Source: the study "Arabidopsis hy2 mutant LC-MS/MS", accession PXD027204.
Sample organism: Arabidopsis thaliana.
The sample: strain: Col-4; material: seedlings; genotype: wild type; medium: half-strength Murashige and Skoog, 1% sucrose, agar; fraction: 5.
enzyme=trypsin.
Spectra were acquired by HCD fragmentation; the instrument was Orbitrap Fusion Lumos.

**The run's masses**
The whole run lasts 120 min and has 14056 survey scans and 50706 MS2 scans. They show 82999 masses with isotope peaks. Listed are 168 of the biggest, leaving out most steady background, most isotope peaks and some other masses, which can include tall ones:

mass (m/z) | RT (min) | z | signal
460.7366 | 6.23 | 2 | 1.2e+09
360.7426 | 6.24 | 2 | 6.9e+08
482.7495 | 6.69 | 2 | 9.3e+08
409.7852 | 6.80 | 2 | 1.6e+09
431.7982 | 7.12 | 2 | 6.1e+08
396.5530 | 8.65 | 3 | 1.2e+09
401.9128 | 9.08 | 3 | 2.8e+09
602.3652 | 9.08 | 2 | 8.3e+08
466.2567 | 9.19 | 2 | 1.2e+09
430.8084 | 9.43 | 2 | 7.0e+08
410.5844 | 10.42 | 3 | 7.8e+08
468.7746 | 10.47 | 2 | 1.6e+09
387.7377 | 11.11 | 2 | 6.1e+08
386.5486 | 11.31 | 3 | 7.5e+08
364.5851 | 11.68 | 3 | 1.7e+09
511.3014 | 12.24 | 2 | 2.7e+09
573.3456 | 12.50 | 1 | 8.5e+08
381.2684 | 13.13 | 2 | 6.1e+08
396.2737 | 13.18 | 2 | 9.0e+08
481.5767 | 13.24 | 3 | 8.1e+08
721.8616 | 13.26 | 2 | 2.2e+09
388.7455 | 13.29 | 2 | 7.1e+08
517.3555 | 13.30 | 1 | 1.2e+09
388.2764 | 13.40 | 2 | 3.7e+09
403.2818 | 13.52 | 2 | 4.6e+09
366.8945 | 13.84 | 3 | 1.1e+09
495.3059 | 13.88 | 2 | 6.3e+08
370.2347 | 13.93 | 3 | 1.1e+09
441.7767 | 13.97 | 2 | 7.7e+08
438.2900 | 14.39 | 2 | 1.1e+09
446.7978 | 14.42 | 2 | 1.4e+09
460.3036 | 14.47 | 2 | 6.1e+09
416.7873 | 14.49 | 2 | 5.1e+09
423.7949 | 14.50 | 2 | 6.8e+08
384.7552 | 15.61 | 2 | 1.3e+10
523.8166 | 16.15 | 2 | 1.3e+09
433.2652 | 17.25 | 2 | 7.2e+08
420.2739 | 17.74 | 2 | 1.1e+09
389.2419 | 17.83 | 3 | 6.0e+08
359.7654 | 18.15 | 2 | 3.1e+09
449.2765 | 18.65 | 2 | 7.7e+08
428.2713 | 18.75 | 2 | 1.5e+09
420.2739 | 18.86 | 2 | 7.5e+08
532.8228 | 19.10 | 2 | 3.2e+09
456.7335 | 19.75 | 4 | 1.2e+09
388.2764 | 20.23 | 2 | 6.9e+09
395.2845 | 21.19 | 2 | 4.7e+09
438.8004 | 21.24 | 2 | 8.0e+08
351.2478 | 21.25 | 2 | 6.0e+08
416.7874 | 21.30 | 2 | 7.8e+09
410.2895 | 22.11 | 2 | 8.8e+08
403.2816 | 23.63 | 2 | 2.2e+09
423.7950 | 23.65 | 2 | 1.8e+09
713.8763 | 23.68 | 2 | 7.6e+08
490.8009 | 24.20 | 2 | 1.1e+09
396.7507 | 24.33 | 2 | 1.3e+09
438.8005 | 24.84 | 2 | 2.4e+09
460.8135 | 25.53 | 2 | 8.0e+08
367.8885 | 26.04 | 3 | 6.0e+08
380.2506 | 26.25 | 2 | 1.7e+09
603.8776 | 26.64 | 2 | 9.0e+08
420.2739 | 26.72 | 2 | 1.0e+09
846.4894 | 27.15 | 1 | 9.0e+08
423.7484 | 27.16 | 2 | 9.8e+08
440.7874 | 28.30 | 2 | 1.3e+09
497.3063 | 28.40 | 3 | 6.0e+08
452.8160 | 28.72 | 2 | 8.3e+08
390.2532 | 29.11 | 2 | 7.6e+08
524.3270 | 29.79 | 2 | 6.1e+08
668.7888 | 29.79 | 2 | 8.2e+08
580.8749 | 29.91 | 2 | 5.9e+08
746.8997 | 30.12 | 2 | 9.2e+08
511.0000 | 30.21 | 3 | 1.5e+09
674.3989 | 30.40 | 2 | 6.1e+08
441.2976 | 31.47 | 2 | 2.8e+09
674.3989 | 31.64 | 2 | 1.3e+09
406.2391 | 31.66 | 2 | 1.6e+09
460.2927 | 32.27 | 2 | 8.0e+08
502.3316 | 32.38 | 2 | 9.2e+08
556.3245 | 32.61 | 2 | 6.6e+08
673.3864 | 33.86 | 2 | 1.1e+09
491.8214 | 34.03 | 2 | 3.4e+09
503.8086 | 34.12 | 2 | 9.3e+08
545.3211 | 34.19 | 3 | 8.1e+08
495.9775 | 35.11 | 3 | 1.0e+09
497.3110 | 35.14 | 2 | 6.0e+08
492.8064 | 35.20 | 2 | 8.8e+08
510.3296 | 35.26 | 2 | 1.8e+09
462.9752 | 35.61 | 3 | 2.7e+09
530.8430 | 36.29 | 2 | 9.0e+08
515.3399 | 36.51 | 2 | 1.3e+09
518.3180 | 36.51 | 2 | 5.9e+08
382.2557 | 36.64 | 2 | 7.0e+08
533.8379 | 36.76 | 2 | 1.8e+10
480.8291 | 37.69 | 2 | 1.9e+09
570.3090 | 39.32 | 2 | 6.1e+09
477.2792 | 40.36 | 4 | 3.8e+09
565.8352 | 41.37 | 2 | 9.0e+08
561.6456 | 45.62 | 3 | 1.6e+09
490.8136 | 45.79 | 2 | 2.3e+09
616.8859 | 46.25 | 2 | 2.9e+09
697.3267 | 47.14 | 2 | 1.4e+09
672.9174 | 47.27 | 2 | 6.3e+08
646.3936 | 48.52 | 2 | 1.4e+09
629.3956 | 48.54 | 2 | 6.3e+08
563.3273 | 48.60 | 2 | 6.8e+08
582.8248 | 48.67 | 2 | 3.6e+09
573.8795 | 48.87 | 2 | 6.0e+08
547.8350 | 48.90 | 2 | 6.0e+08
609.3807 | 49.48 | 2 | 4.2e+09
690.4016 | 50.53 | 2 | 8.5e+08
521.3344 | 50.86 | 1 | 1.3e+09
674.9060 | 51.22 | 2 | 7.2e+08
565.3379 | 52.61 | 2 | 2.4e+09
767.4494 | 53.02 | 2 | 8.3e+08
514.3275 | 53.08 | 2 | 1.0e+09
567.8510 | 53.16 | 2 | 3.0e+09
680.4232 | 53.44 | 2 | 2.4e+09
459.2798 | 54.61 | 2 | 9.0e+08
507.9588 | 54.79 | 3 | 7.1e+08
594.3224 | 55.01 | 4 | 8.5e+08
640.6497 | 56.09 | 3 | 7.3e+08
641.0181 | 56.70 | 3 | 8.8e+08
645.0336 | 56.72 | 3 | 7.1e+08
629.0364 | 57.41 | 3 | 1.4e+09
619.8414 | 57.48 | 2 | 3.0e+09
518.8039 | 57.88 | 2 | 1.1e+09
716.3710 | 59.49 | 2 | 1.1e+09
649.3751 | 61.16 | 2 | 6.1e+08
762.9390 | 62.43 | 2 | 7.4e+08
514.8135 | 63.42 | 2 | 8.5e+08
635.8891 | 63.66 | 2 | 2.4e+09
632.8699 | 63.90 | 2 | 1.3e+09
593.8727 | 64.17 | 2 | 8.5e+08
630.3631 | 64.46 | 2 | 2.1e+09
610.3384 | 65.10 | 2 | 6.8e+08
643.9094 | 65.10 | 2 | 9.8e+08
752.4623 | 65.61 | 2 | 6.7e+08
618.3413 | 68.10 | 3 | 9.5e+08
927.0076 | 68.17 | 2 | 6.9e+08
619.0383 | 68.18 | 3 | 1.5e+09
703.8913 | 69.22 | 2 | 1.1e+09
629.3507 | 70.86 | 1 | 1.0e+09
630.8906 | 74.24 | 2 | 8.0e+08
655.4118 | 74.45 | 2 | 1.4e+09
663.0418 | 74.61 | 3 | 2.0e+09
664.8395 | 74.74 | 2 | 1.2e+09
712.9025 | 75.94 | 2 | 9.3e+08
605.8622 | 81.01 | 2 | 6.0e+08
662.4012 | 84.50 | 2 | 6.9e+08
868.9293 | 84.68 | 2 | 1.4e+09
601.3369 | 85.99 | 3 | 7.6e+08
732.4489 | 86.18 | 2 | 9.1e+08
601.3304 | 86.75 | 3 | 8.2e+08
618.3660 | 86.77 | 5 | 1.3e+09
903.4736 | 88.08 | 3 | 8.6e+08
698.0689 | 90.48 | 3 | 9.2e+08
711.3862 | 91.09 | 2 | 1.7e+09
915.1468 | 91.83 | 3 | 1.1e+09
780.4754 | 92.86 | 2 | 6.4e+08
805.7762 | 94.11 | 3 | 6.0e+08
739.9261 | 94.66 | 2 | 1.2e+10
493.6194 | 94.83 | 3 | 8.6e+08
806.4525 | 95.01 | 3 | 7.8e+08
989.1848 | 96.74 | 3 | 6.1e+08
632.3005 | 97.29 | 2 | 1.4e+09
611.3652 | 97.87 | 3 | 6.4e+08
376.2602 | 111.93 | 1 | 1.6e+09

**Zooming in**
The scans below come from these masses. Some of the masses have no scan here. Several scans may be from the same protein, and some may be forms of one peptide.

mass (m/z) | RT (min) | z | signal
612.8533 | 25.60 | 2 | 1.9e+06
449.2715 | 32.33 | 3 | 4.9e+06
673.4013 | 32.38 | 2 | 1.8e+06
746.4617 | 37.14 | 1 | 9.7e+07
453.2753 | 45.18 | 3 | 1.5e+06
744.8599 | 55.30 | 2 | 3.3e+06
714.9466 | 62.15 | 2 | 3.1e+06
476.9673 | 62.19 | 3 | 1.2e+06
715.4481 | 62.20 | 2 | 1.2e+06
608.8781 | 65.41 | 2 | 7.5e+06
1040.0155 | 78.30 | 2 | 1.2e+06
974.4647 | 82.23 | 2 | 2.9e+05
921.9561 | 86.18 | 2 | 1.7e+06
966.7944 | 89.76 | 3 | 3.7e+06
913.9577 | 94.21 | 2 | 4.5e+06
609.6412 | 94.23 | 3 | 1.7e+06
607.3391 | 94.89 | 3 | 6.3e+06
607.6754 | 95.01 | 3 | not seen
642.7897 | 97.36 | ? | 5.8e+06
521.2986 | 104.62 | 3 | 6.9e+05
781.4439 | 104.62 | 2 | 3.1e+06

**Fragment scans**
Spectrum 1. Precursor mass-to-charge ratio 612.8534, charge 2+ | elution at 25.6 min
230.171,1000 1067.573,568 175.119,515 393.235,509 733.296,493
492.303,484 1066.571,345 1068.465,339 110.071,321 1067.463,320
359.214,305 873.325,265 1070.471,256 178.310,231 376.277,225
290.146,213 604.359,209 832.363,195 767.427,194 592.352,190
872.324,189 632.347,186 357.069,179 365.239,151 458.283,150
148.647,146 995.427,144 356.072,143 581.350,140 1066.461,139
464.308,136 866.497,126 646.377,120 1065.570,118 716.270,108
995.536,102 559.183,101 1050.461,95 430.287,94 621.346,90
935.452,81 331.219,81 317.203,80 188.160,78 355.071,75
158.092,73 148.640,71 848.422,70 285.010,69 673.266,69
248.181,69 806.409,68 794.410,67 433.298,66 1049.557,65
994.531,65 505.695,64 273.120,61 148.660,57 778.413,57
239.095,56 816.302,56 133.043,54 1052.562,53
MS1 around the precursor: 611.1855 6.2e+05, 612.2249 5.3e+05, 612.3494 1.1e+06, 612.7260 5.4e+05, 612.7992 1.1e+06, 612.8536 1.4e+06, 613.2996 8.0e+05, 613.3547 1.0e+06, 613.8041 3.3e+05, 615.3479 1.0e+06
Annotation:
376.277  y_1
433.298  y_2
604.359  y_4
767.427  y_5
866.497  y_6
359.214  b_1
458.283  b_2
621.346  b_3
331.219  a_1
430.287  a_2
230.171  cleaved tag
Rank 1: (+229.16)-EVYGNGK(+229.16)
Confidence: 90%
Protein: Cyclase-like protein 2 (CYCLASE2, Q94JT5)
Probably co-isolated: (+229.16)-YVPGC(+57.02)EDR (2+, m/z 612.80): y_1 175.119, y_2 290.146, b_2 492.303, b_4 646.377, y_6 733.296, b_5 806.409, y_7 832.363, b_6 935.452

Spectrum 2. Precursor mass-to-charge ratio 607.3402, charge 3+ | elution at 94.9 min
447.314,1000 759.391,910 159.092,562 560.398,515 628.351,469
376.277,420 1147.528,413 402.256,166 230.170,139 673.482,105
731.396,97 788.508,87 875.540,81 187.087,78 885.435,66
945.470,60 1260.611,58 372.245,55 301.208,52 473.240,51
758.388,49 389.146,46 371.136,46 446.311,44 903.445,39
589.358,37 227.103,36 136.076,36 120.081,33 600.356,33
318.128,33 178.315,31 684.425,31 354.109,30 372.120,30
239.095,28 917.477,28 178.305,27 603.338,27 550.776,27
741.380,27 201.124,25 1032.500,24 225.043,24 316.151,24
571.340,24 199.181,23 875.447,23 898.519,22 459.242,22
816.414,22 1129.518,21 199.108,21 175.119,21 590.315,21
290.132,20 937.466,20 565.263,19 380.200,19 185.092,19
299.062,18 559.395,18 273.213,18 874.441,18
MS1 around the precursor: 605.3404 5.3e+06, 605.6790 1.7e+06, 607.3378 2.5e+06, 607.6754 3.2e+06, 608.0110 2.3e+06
Annotation:
376.277  y_1
447.314  y_2
560.398  y_3
673.482  y_4
788.508  y_5
875.540  y_6
301.208  b_1
402.256  b_2
628.351  b_4
759.391  b_5
945.470  b_6
1032.500  b_7
1147.528  b_8
1260.611  b_9
741.380  b_5-H2O
1129.518  b_8-H2O
273.213  a_1
600.356  a_4
731.396  a_5
917.477  a_6
199.108  internal TP
227.103  internal PE
290.132  internal MW-CO
316.151  internal SDL
318.128  internal MW
371.136  internal WSD-H2O
389.146  internal WSD
159.092  immonium W
230.170  cleaved tag
Rank 1: (+229.16)-ATPEMWSDLIAK(+229.16)
Confidence: 99%
Protein: Beta-galactosidase 9 (BGAL9, Q9SCV3)

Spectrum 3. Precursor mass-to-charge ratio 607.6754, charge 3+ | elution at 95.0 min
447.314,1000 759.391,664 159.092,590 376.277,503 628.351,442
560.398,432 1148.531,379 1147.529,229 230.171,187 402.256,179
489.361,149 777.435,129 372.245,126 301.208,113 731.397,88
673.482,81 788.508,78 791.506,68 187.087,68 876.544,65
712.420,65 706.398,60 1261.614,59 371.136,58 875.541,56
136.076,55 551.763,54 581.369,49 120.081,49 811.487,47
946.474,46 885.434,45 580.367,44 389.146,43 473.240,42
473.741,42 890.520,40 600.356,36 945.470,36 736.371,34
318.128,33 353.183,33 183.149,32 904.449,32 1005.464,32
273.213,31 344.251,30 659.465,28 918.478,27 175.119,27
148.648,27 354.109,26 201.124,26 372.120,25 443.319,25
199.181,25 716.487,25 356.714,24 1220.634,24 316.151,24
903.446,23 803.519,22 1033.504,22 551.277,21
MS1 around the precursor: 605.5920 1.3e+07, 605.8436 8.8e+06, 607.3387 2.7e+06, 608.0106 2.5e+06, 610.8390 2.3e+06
Annotation:
376.277  y_1
447.314  y_2
560.398  y_3
673.482  y_4
788.508  y_5
875.541  y_6
301.208  b_1
402.256  b_2
628.351  b_4
759.391  b_5
945.470  b_6
1147.529  b_8
273.213  a_1
600.356  a_4
731.397  a_5
316.151  internal SDL
318.128  internal MW
371.136  internal WSD-H2O
389.146  internal WSD
159.092  immonium W
230.171  cleaved tag
876.544  y_6 13C
946.474  b_6 13C
1148.531  b_8 13C
Rank 1: (+229.16)-ATPEMWSDLIAK(+229.16) via the M+1 peak
Confidence: 99%
Protein: Beta-galactosidase 9 (BGAL9, Q9SCV3)

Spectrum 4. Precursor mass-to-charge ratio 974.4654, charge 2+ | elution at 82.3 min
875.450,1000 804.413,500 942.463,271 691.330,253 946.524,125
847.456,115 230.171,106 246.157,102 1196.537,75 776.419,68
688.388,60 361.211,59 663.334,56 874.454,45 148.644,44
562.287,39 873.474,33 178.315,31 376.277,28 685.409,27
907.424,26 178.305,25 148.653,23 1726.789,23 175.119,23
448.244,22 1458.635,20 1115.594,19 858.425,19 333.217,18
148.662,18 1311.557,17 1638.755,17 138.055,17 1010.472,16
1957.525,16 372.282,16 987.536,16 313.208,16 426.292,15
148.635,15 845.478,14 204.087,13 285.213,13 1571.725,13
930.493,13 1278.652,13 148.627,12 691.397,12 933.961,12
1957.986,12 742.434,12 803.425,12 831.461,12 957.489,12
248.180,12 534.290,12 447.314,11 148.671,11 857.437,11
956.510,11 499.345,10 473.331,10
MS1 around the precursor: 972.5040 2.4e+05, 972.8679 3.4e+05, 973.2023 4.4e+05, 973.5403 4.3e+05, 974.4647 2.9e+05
Annotation:
175.119  y_1
246.157  y_2
1010.472  y_8
1196.537  y_10
1311.557  y_11
1458.635  y_12
1571.725  y_13
426.292  b_2-CH4SO
688.388  b_4-CH4SO
874.454  b_6-CH4SO
987.536  b_7-CH4SO
1115.594  b_8-CH4SO
1278.652  b_9-CH4SO
942.463  parent-CH4SO 2+
230.171  cleaved tag
Rank 1: (+229.16)-M(+15.99)LFDGEIQYNMDAR
Confidence: 90%
Protein: NAD(P)H-quinone oxidoreductase subunit M, chloroplastic (ndhM, Q2V2S7)

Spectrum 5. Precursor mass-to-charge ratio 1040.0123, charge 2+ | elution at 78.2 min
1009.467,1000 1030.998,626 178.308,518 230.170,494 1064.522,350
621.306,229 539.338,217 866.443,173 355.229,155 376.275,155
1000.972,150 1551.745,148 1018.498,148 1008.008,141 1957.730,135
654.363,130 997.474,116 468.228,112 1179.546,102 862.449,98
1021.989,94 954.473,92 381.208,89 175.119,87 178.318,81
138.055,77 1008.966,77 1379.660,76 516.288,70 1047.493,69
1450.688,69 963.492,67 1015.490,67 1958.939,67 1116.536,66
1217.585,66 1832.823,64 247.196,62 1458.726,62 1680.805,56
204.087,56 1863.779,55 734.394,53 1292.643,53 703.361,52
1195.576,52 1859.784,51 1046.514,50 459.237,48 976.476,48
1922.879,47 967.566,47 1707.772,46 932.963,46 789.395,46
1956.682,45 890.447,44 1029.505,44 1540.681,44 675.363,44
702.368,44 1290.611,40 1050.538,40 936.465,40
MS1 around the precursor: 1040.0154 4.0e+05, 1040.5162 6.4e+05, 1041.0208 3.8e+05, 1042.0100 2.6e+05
Annotation: -
Rank 1: no confident match

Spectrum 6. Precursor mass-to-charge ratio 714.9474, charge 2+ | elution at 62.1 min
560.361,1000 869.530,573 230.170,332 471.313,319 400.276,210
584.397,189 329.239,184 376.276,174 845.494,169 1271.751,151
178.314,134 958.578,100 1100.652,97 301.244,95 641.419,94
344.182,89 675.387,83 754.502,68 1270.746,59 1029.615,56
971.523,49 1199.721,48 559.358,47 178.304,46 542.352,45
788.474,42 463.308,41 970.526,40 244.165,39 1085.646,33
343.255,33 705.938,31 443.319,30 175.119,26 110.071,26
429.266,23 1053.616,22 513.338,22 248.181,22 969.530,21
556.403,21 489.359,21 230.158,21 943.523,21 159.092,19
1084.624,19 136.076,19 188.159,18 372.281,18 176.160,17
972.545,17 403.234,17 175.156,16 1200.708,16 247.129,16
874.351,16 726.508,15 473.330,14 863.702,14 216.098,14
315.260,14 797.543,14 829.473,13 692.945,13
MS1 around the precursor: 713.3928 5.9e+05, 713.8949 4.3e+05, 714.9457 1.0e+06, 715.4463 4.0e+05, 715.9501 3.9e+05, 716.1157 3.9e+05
Annotation:
376.276  y_1
463.308  y_2
560.361  y_3
675.387  y_4
788.474  y_5
845.494  y_6
958.578  y_7
1029.615  y_8
1100.652  y_9
329.239  b_1
400.276  b_2
471.313  b_3
584.397  b_4
641.419  b_5
754.502  b_6
869.530  b_7
1053.616  b_9
542.352  y_3-H2O
301.244  a_1
372.281  a_2
443.319  a_3
556.403  a_4
726.508  a_6
705.938  parent-H2O 2+
230.170  cleaved tag
Rank 1: (+229.16)-VAAIGLDPSK(+229.16)
Confidence: 99%
Protein: Diphthine--ammonia ligase (At3g04480, F4J3Q1)

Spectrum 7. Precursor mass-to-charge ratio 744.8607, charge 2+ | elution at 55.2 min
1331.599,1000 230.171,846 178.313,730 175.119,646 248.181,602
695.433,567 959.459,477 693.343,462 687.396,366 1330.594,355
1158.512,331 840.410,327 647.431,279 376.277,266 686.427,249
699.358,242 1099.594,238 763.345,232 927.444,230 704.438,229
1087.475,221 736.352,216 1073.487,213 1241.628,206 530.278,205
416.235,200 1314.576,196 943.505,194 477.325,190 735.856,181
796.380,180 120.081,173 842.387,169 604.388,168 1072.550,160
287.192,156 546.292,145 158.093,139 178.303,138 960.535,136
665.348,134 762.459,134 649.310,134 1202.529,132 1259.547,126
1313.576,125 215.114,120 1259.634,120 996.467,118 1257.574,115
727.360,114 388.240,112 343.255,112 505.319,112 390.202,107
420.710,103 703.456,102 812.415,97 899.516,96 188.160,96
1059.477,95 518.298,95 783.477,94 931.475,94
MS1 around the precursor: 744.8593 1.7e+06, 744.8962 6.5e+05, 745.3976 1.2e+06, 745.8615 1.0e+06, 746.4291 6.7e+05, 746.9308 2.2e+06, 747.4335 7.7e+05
Annotation:
175.119  y_1
649.310  y_6
796.380  y_7
1073.487  y_9
1202.529  y_10
287.192  b_1
416.235  b_2
530.278  b_3
693.343  b_4
840.410  b_5
927.444  b_6
1087.475  b_7
1158.512  b_8
1257.574  b_9
158.093  y_1-NH3
215.114  y_2-NH3
388.240  a_2
665.348  a_4
812.415  a_5
1059.477  a_7
735.856  parent-H2O 2+
736.352  parent-NH3 2+
120.081  immonium F
230.171  cleaved tag
Rank 1: (+229.16)-GENYFSC(+57.02)AVGR
Confidence: 99%
Protein: Alpha,alpha-trehalose-phosphate synthase [UDP-forming] 1 (TPS1, Q9SYM4)

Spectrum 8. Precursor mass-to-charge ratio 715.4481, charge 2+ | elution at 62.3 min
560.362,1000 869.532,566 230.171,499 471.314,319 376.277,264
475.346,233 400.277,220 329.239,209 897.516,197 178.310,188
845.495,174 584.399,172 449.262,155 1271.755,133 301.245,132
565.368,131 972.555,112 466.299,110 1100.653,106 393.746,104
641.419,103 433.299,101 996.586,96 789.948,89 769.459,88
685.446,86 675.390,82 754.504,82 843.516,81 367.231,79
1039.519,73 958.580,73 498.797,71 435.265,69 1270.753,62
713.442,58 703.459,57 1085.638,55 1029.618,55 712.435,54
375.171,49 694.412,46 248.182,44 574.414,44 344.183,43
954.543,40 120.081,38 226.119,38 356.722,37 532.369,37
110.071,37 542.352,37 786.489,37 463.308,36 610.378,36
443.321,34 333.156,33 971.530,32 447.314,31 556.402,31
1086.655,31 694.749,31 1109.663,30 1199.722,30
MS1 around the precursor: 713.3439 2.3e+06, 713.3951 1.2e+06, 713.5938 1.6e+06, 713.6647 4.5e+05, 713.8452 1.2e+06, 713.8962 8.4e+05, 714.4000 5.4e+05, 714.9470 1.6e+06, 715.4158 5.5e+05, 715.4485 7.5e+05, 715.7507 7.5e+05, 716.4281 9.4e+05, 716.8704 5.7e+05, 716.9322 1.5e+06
Annotation:
376.277  y_1
463.308  y_2
560.362  y_3
675.390  y_4
845.495  y_6
958.580  y_7
1029.618  y_8
1100.653  y_9
329.239  b_1
400.277  b_2
471.314  b_3
584.399  b_4
641.419  b_5
754.504  b_6
869.532  b_7
542.352  y_3-H2O
301.245  a_1
443.321  a_3
556.402  a_4
230.171  cleaved tag
Rank 1: (+229.16)-VAAIGLDPSK(+229.16) via the M+1 peak
Confidence: 99%
Protein: Diphthine--ammonia ligase (At3g04480, F4J3Q1)

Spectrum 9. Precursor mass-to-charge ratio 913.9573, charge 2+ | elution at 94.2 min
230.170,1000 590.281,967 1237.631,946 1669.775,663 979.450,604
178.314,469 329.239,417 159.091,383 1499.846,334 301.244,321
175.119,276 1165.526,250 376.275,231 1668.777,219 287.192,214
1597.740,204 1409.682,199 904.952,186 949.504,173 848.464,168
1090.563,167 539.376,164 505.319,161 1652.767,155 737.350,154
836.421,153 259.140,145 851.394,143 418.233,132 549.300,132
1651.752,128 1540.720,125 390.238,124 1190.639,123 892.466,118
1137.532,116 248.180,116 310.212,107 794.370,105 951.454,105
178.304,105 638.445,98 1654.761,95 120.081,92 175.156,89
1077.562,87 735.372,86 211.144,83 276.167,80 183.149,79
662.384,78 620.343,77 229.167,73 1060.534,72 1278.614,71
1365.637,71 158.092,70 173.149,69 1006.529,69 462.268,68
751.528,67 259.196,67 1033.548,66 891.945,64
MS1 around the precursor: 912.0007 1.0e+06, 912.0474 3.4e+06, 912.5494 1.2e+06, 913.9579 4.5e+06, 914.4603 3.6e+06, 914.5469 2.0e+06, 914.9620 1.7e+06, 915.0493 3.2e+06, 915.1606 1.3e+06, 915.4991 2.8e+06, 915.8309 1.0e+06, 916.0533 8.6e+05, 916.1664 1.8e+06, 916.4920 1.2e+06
Annotation:
175.119  y_1
276.167  y_2
462.268  y_4
549.300  y_5
662.384  y_6
848.464  y_7
1033.548  y_9
1090.563  y_10
1237.631  y_11
1409.682  y_13
1540.720  y_14
287.192  b_1
418.233  b_2
590.281  b_4
737.350  b_5
794.370  b_6
851.394  b_7
979.450  b_8
1165.526  b_9
1278.614  b_10
1365.637  b_11
158.092  y_1-NH3
259.140  y_2-NH3
259.196  a_1
390.238  a_2
951.454  a_8
1137.532  a_9
904.952  parent-H2O 2+
120.081  immonium F
159.091  immonium W
230.170  cleaved tag
Rank 1: (+229.16)-GMGDFGGQWLSSVTR
Confidence: 99%
Protein: NAD(P)H-quinone oxidoreductase subunit M, chloroplastic (ndhM, Q2V2S7)
Probably co-isolated: (+229.16)-VPLVIQLTDDEK(+229.16) (2+, m/z 914.55): y_1 376.275, y_2 505.319, b_3 539.376, y_3 620.343, b_4 638.445, y_4 735.372, b_5 751.528, y_5 836.421, y_6 949.504, y_7 1077.562, y_11 1499.846

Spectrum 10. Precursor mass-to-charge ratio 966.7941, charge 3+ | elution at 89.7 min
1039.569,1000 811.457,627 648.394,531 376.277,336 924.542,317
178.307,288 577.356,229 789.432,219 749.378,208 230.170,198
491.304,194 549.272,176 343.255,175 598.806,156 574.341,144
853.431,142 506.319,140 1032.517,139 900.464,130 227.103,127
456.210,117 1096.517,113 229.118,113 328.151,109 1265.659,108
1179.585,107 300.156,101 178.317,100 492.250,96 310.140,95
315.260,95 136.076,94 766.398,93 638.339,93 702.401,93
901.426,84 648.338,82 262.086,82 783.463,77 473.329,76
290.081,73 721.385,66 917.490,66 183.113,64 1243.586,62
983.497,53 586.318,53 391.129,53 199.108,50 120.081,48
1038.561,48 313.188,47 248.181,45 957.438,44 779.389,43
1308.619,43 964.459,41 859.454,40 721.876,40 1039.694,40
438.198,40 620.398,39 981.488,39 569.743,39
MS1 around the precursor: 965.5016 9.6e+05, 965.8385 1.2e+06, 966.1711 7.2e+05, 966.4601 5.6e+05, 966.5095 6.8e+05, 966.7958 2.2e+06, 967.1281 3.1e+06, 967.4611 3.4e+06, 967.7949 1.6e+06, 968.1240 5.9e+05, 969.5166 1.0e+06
Annotation:
376.277  y_1
491.304  y_2
638.339  y_3
766.398  y_4
853.431  y_5
981.488  y_6
1096.517  y_7
1243.586  y_8
343.255  b_1
506.319  b_2
577.356  b_3
648.394  b_4
811.457  b_5
924.542  b_6
1039.569  b_7
1265.659  b_9
574.341  y_3-CH4SO
702.401  y_4-CH4SO
749.378  y_4-NH3
789.432  y_5-CH4SO
917.490  y_6-CH4SO
964.459  y_6-NH3
1032.517  y_7-CH4SO
1179.585  y_8-CH4SO
315.260  a_1
620.398  a_4
783.463  a_5
199.108  internal PE-CO
227.103  internal PE
229.118  internal ID
262.086  internal TC(+57.02)
290.081  internal C(+57.02)E
310.140  internal PET-H2O
328.151  internal PET
391.129  internal ETC(+57.02)
120.081  immonium F
136.076  immonium Y
230.170  cleaved tag
Rank 1: (+229.16)-IYAAYIDPETC(+57.02)EFDQSQM(+15.99)DK(+229.16)
Confidence: 99%
Protein: NAD(P)H-quinone oxidoreductase subunit M, chloroplastic (ndhM, Q2V2S7)

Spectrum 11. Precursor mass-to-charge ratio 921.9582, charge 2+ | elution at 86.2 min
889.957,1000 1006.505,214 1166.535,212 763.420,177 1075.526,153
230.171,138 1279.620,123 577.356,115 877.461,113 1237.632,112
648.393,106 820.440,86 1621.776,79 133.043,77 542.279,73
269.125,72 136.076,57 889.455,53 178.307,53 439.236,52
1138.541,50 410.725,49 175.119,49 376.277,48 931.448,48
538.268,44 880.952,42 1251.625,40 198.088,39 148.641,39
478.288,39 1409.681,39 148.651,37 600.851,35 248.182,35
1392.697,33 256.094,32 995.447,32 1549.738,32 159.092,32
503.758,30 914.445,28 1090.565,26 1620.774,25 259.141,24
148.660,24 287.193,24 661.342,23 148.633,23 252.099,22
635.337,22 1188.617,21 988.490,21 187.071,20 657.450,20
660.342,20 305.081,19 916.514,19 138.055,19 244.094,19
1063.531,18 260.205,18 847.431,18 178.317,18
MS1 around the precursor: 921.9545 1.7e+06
Compared with scan 9, the neutral mass is about 16.00 Da heavier. Shared peaks include that scan's b_1, y_1, y_10, y_11 and y_13. Shifted by that mass: that scan's b_8 to 995.447.
Annotation:
175.119  y_1
1090.565  y_10
1237.632  y_11
1409.681  y_13
287.193  b_1
995.447  b_8
259.141  y_2-NH3
542.279  b_4-CH4SO
931.448  b_8-CH4SO
1549.738  b_13-H2O
889.957  parent-CH4SO 2+
159.092  immonium W
230.171  cleaved tag
Rank 1: (+229.16)-GM(+15.99)GDFGGQWLSSVTR
Confidence: 90%
Protein: NAD(P)H-quinone oxidoreductase subunit M, chloroplastic (ndhM, Q2V2S7)

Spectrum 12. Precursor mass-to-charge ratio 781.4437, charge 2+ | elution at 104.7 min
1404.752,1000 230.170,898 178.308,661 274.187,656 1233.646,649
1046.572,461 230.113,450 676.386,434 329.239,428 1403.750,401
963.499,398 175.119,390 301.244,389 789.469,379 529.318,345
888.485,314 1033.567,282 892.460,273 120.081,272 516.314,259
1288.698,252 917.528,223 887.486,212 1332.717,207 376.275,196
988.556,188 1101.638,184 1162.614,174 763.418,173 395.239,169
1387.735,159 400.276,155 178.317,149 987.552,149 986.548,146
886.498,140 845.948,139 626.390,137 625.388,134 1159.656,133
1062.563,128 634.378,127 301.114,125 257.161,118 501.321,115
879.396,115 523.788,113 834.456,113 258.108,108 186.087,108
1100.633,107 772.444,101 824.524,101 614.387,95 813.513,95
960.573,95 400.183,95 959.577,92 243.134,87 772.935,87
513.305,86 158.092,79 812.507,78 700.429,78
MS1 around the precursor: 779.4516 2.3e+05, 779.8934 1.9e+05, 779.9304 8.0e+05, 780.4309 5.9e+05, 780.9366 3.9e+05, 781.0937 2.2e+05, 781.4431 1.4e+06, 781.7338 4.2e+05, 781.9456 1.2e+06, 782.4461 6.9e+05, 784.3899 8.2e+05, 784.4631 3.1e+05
Annotation:
175.119  y_1
274.187  y_2
516.314  y_4
886.498  y_7
1033.567  y_8
1162.614  y_9
1233.646  y_10
329.239  b_1
400.276  b_2
529.318  b_3
676.386  b_4
789.469  b_5
917.528  b_6
1046.572  b_7
1159.656  b_8
1288.698  b_9
158.092  y_1-NH3
257.161  y_2-NH3
301.244  a_1
501.321  a_3
772.444  parent-H2O 2+
772.935  parent-NH3 2+
230.113  internal QE-CO
243.134  internal EL
258.108  internal QE
120.081  immonium F
230.170  cleaved tag
Rank 1: (+229.16)-VAEFLQELEVR
Confidence: 99%
Protein: Glutathione S-transferase U16 (GSTU16, Q9XIF8)

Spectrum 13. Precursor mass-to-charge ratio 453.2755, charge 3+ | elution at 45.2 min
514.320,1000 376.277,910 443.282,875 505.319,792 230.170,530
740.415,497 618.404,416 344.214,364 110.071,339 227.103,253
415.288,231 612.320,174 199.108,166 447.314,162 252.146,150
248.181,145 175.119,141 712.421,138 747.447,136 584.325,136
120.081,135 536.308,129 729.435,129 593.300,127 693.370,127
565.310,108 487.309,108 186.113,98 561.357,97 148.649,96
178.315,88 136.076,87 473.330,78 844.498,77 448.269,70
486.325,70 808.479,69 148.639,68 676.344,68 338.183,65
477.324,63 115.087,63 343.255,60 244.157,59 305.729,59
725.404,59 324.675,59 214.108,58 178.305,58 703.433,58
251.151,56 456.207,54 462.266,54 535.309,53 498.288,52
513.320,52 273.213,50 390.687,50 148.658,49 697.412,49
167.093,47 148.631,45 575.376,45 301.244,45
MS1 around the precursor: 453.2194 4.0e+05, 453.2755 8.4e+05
Annotation:
376.277  y_1
505.319  y_2
618.404  y_3
747.447  y_4
844.498  y_5
344.214  b_1
443.282  b_2
514.320  b_3
740.415  b_5
487.309  y_2-H2O
244.157  y_2-H2O 2+
729.435  y_4-H2O
415.288  a_2
486.325  a_3
712.421  a_5
199.108  internal PE-CO
227.103  internal PE
230.170  cleaved tag
Rank 1: (+229.16)-NVAPEIEK(+229.16)
Confidence: 99%
Protein: Glutathione S-transferase U16 (GSTU16, Q9XIF8)

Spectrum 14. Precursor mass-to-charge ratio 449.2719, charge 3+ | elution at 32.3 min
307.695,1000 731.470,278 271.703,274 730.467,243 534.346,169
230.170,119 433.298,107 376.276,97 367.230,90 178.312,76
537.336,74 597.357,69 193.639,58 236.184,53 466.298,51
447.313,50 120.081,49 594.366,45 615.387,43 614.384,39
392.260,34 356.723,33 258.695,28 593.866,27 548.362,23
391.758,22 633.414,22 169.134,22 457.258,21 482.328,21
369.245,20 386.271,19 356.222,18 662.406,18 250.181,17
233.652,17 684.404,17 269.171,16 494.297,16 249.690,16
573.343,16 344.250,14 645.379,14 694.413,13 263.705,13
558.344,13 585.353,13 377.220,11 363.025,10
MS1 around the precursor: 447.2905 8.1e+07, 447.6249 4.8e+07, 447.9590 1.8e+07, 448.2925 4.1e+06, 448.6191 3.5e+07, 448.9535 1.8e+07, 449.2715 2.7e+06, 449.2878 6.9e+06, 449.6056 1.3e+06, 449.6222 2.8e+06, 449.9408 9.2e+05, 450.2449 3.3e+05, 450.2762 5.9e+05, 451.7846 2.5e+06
Annotation:
376.276  y_1
447.313  y_2
548.362  y_3
662.406  y_4
367.230  b_1
466.298  b_2
233.652  b_2 2+
537.336  b_3
269.171  b_3 2+
684.404  b_4
645.379  y_4-NH3
120.081  immonium F
230.170  cleaved tag
Rank 1: (+229.16)-HVAFNTAK(+229.16)
Confidence: 90%
Protein: Beta-galactosidase 9 (BGAL9, Q9SCV3)
Probably co-isolated: (+229.16)-RLDPVTGK(+229.16) (3+, m/z 448.62): y_2 433.298, y_3 534.346, b_3 614.384, y_4 633.414, y_5 730.467

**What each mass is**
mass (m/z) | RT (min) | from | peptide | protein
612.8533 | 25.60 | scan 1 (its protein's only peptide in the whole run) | (+229.16)-EVYGNGK(+229.16) | CYCLASE2 (rests on one peptide)
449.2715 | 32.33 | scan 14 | (+229.16)-HVAFNTAK(+229.16) | BGAL9
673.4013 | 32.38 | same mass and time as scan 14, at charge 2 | (+229.16)-HVAFNTAK(+229.16) | BGAL9
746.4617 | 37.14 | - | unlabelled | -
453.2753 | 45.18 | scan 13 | (+229.16)-NVAPEIEK(+229.16) | GSTU16
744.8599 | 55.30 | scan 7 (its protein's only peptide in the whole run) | (+229.16)-GENYFSC(+57.02)AVGR | TPS1 (rests on one peptide)
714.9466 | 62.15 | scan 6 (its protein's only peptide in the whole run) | (+229.16)-VAAIGLDPSK(+229.16) | Diphthine--ammonia ligase (F4J3Q1) (rests on one peptide)
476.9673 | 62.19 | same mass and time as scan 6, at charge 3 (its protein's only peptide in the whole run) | (+229.16)-VAAIGLDPSK(+229.16) | Diphthine--ammonia ligase (F4J3Q1) (rests on one peptide)
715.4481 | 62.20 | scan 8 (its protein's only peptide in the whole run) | (+229.16)-VAAIGLDPSK(+229.16) via the M+1 peak | Diphthine--ammonia ligase (F4J3Q1) (rests on one peptide)
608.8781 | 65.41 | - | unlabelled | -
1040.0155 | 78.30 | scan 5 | unlabelled | -
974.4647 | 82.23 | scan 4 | (+229.16)-M(+15.99)LFDGEIQYNMDAR | ndhM
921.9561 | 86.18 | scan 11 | (+229.16)-GM(+15.99)GDFGGQWLSSVTR | ndhM
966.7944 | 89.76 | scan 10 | (+229.16)-IYAAYIDPETC(+57.02)EFDQSQM(+15.99)DK(+229.16) | ndhM
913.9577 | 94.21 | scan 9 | (+229.16)-GMGDFGGQWLSSVTR | ndhM
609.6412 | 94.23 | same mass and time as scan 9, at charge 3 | (+229.16)-GMGDFGGQWLSSVTR | ndhM
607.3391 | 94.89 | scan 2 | (+229.16)-ATPEMWSDLIAK(+229.16) | BGAL9
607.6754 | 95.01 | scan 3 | (+229.16)-ATPEMWSDLIAK(+229.16) via the M+1 peak | BGAL9
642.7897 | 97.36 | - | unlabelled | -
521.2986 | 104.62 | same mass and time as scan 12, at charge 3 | (+229.16)-VAEFLQELEVR | GSTU16
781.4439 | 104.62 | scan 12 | (+229.16)-VAEFLQELEVR | GSTU16

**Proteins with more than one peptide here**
- Scans 2, 3 and 14: 2 peptides of Beta-galactosidase 9 (BGAL9, Q9SCV3). These scans cover residues 64-75 and 425-432 of its 887 residues.
- Scans 4, 9, 10 and 11: 3 peptides of NAD(P)H-quinone oxidoreductase subunit M, chloroplastic (ndhM, Q2V2S7). These scans cover residues 81-95, 99-118 and 174-187 of its 217 residues.
- Scans 12 and 13: 2 peptides of Glutathione S-transferase U16 (GSTU16, Q9XIF8). These scans cover residues 208-226 of its 234 residues.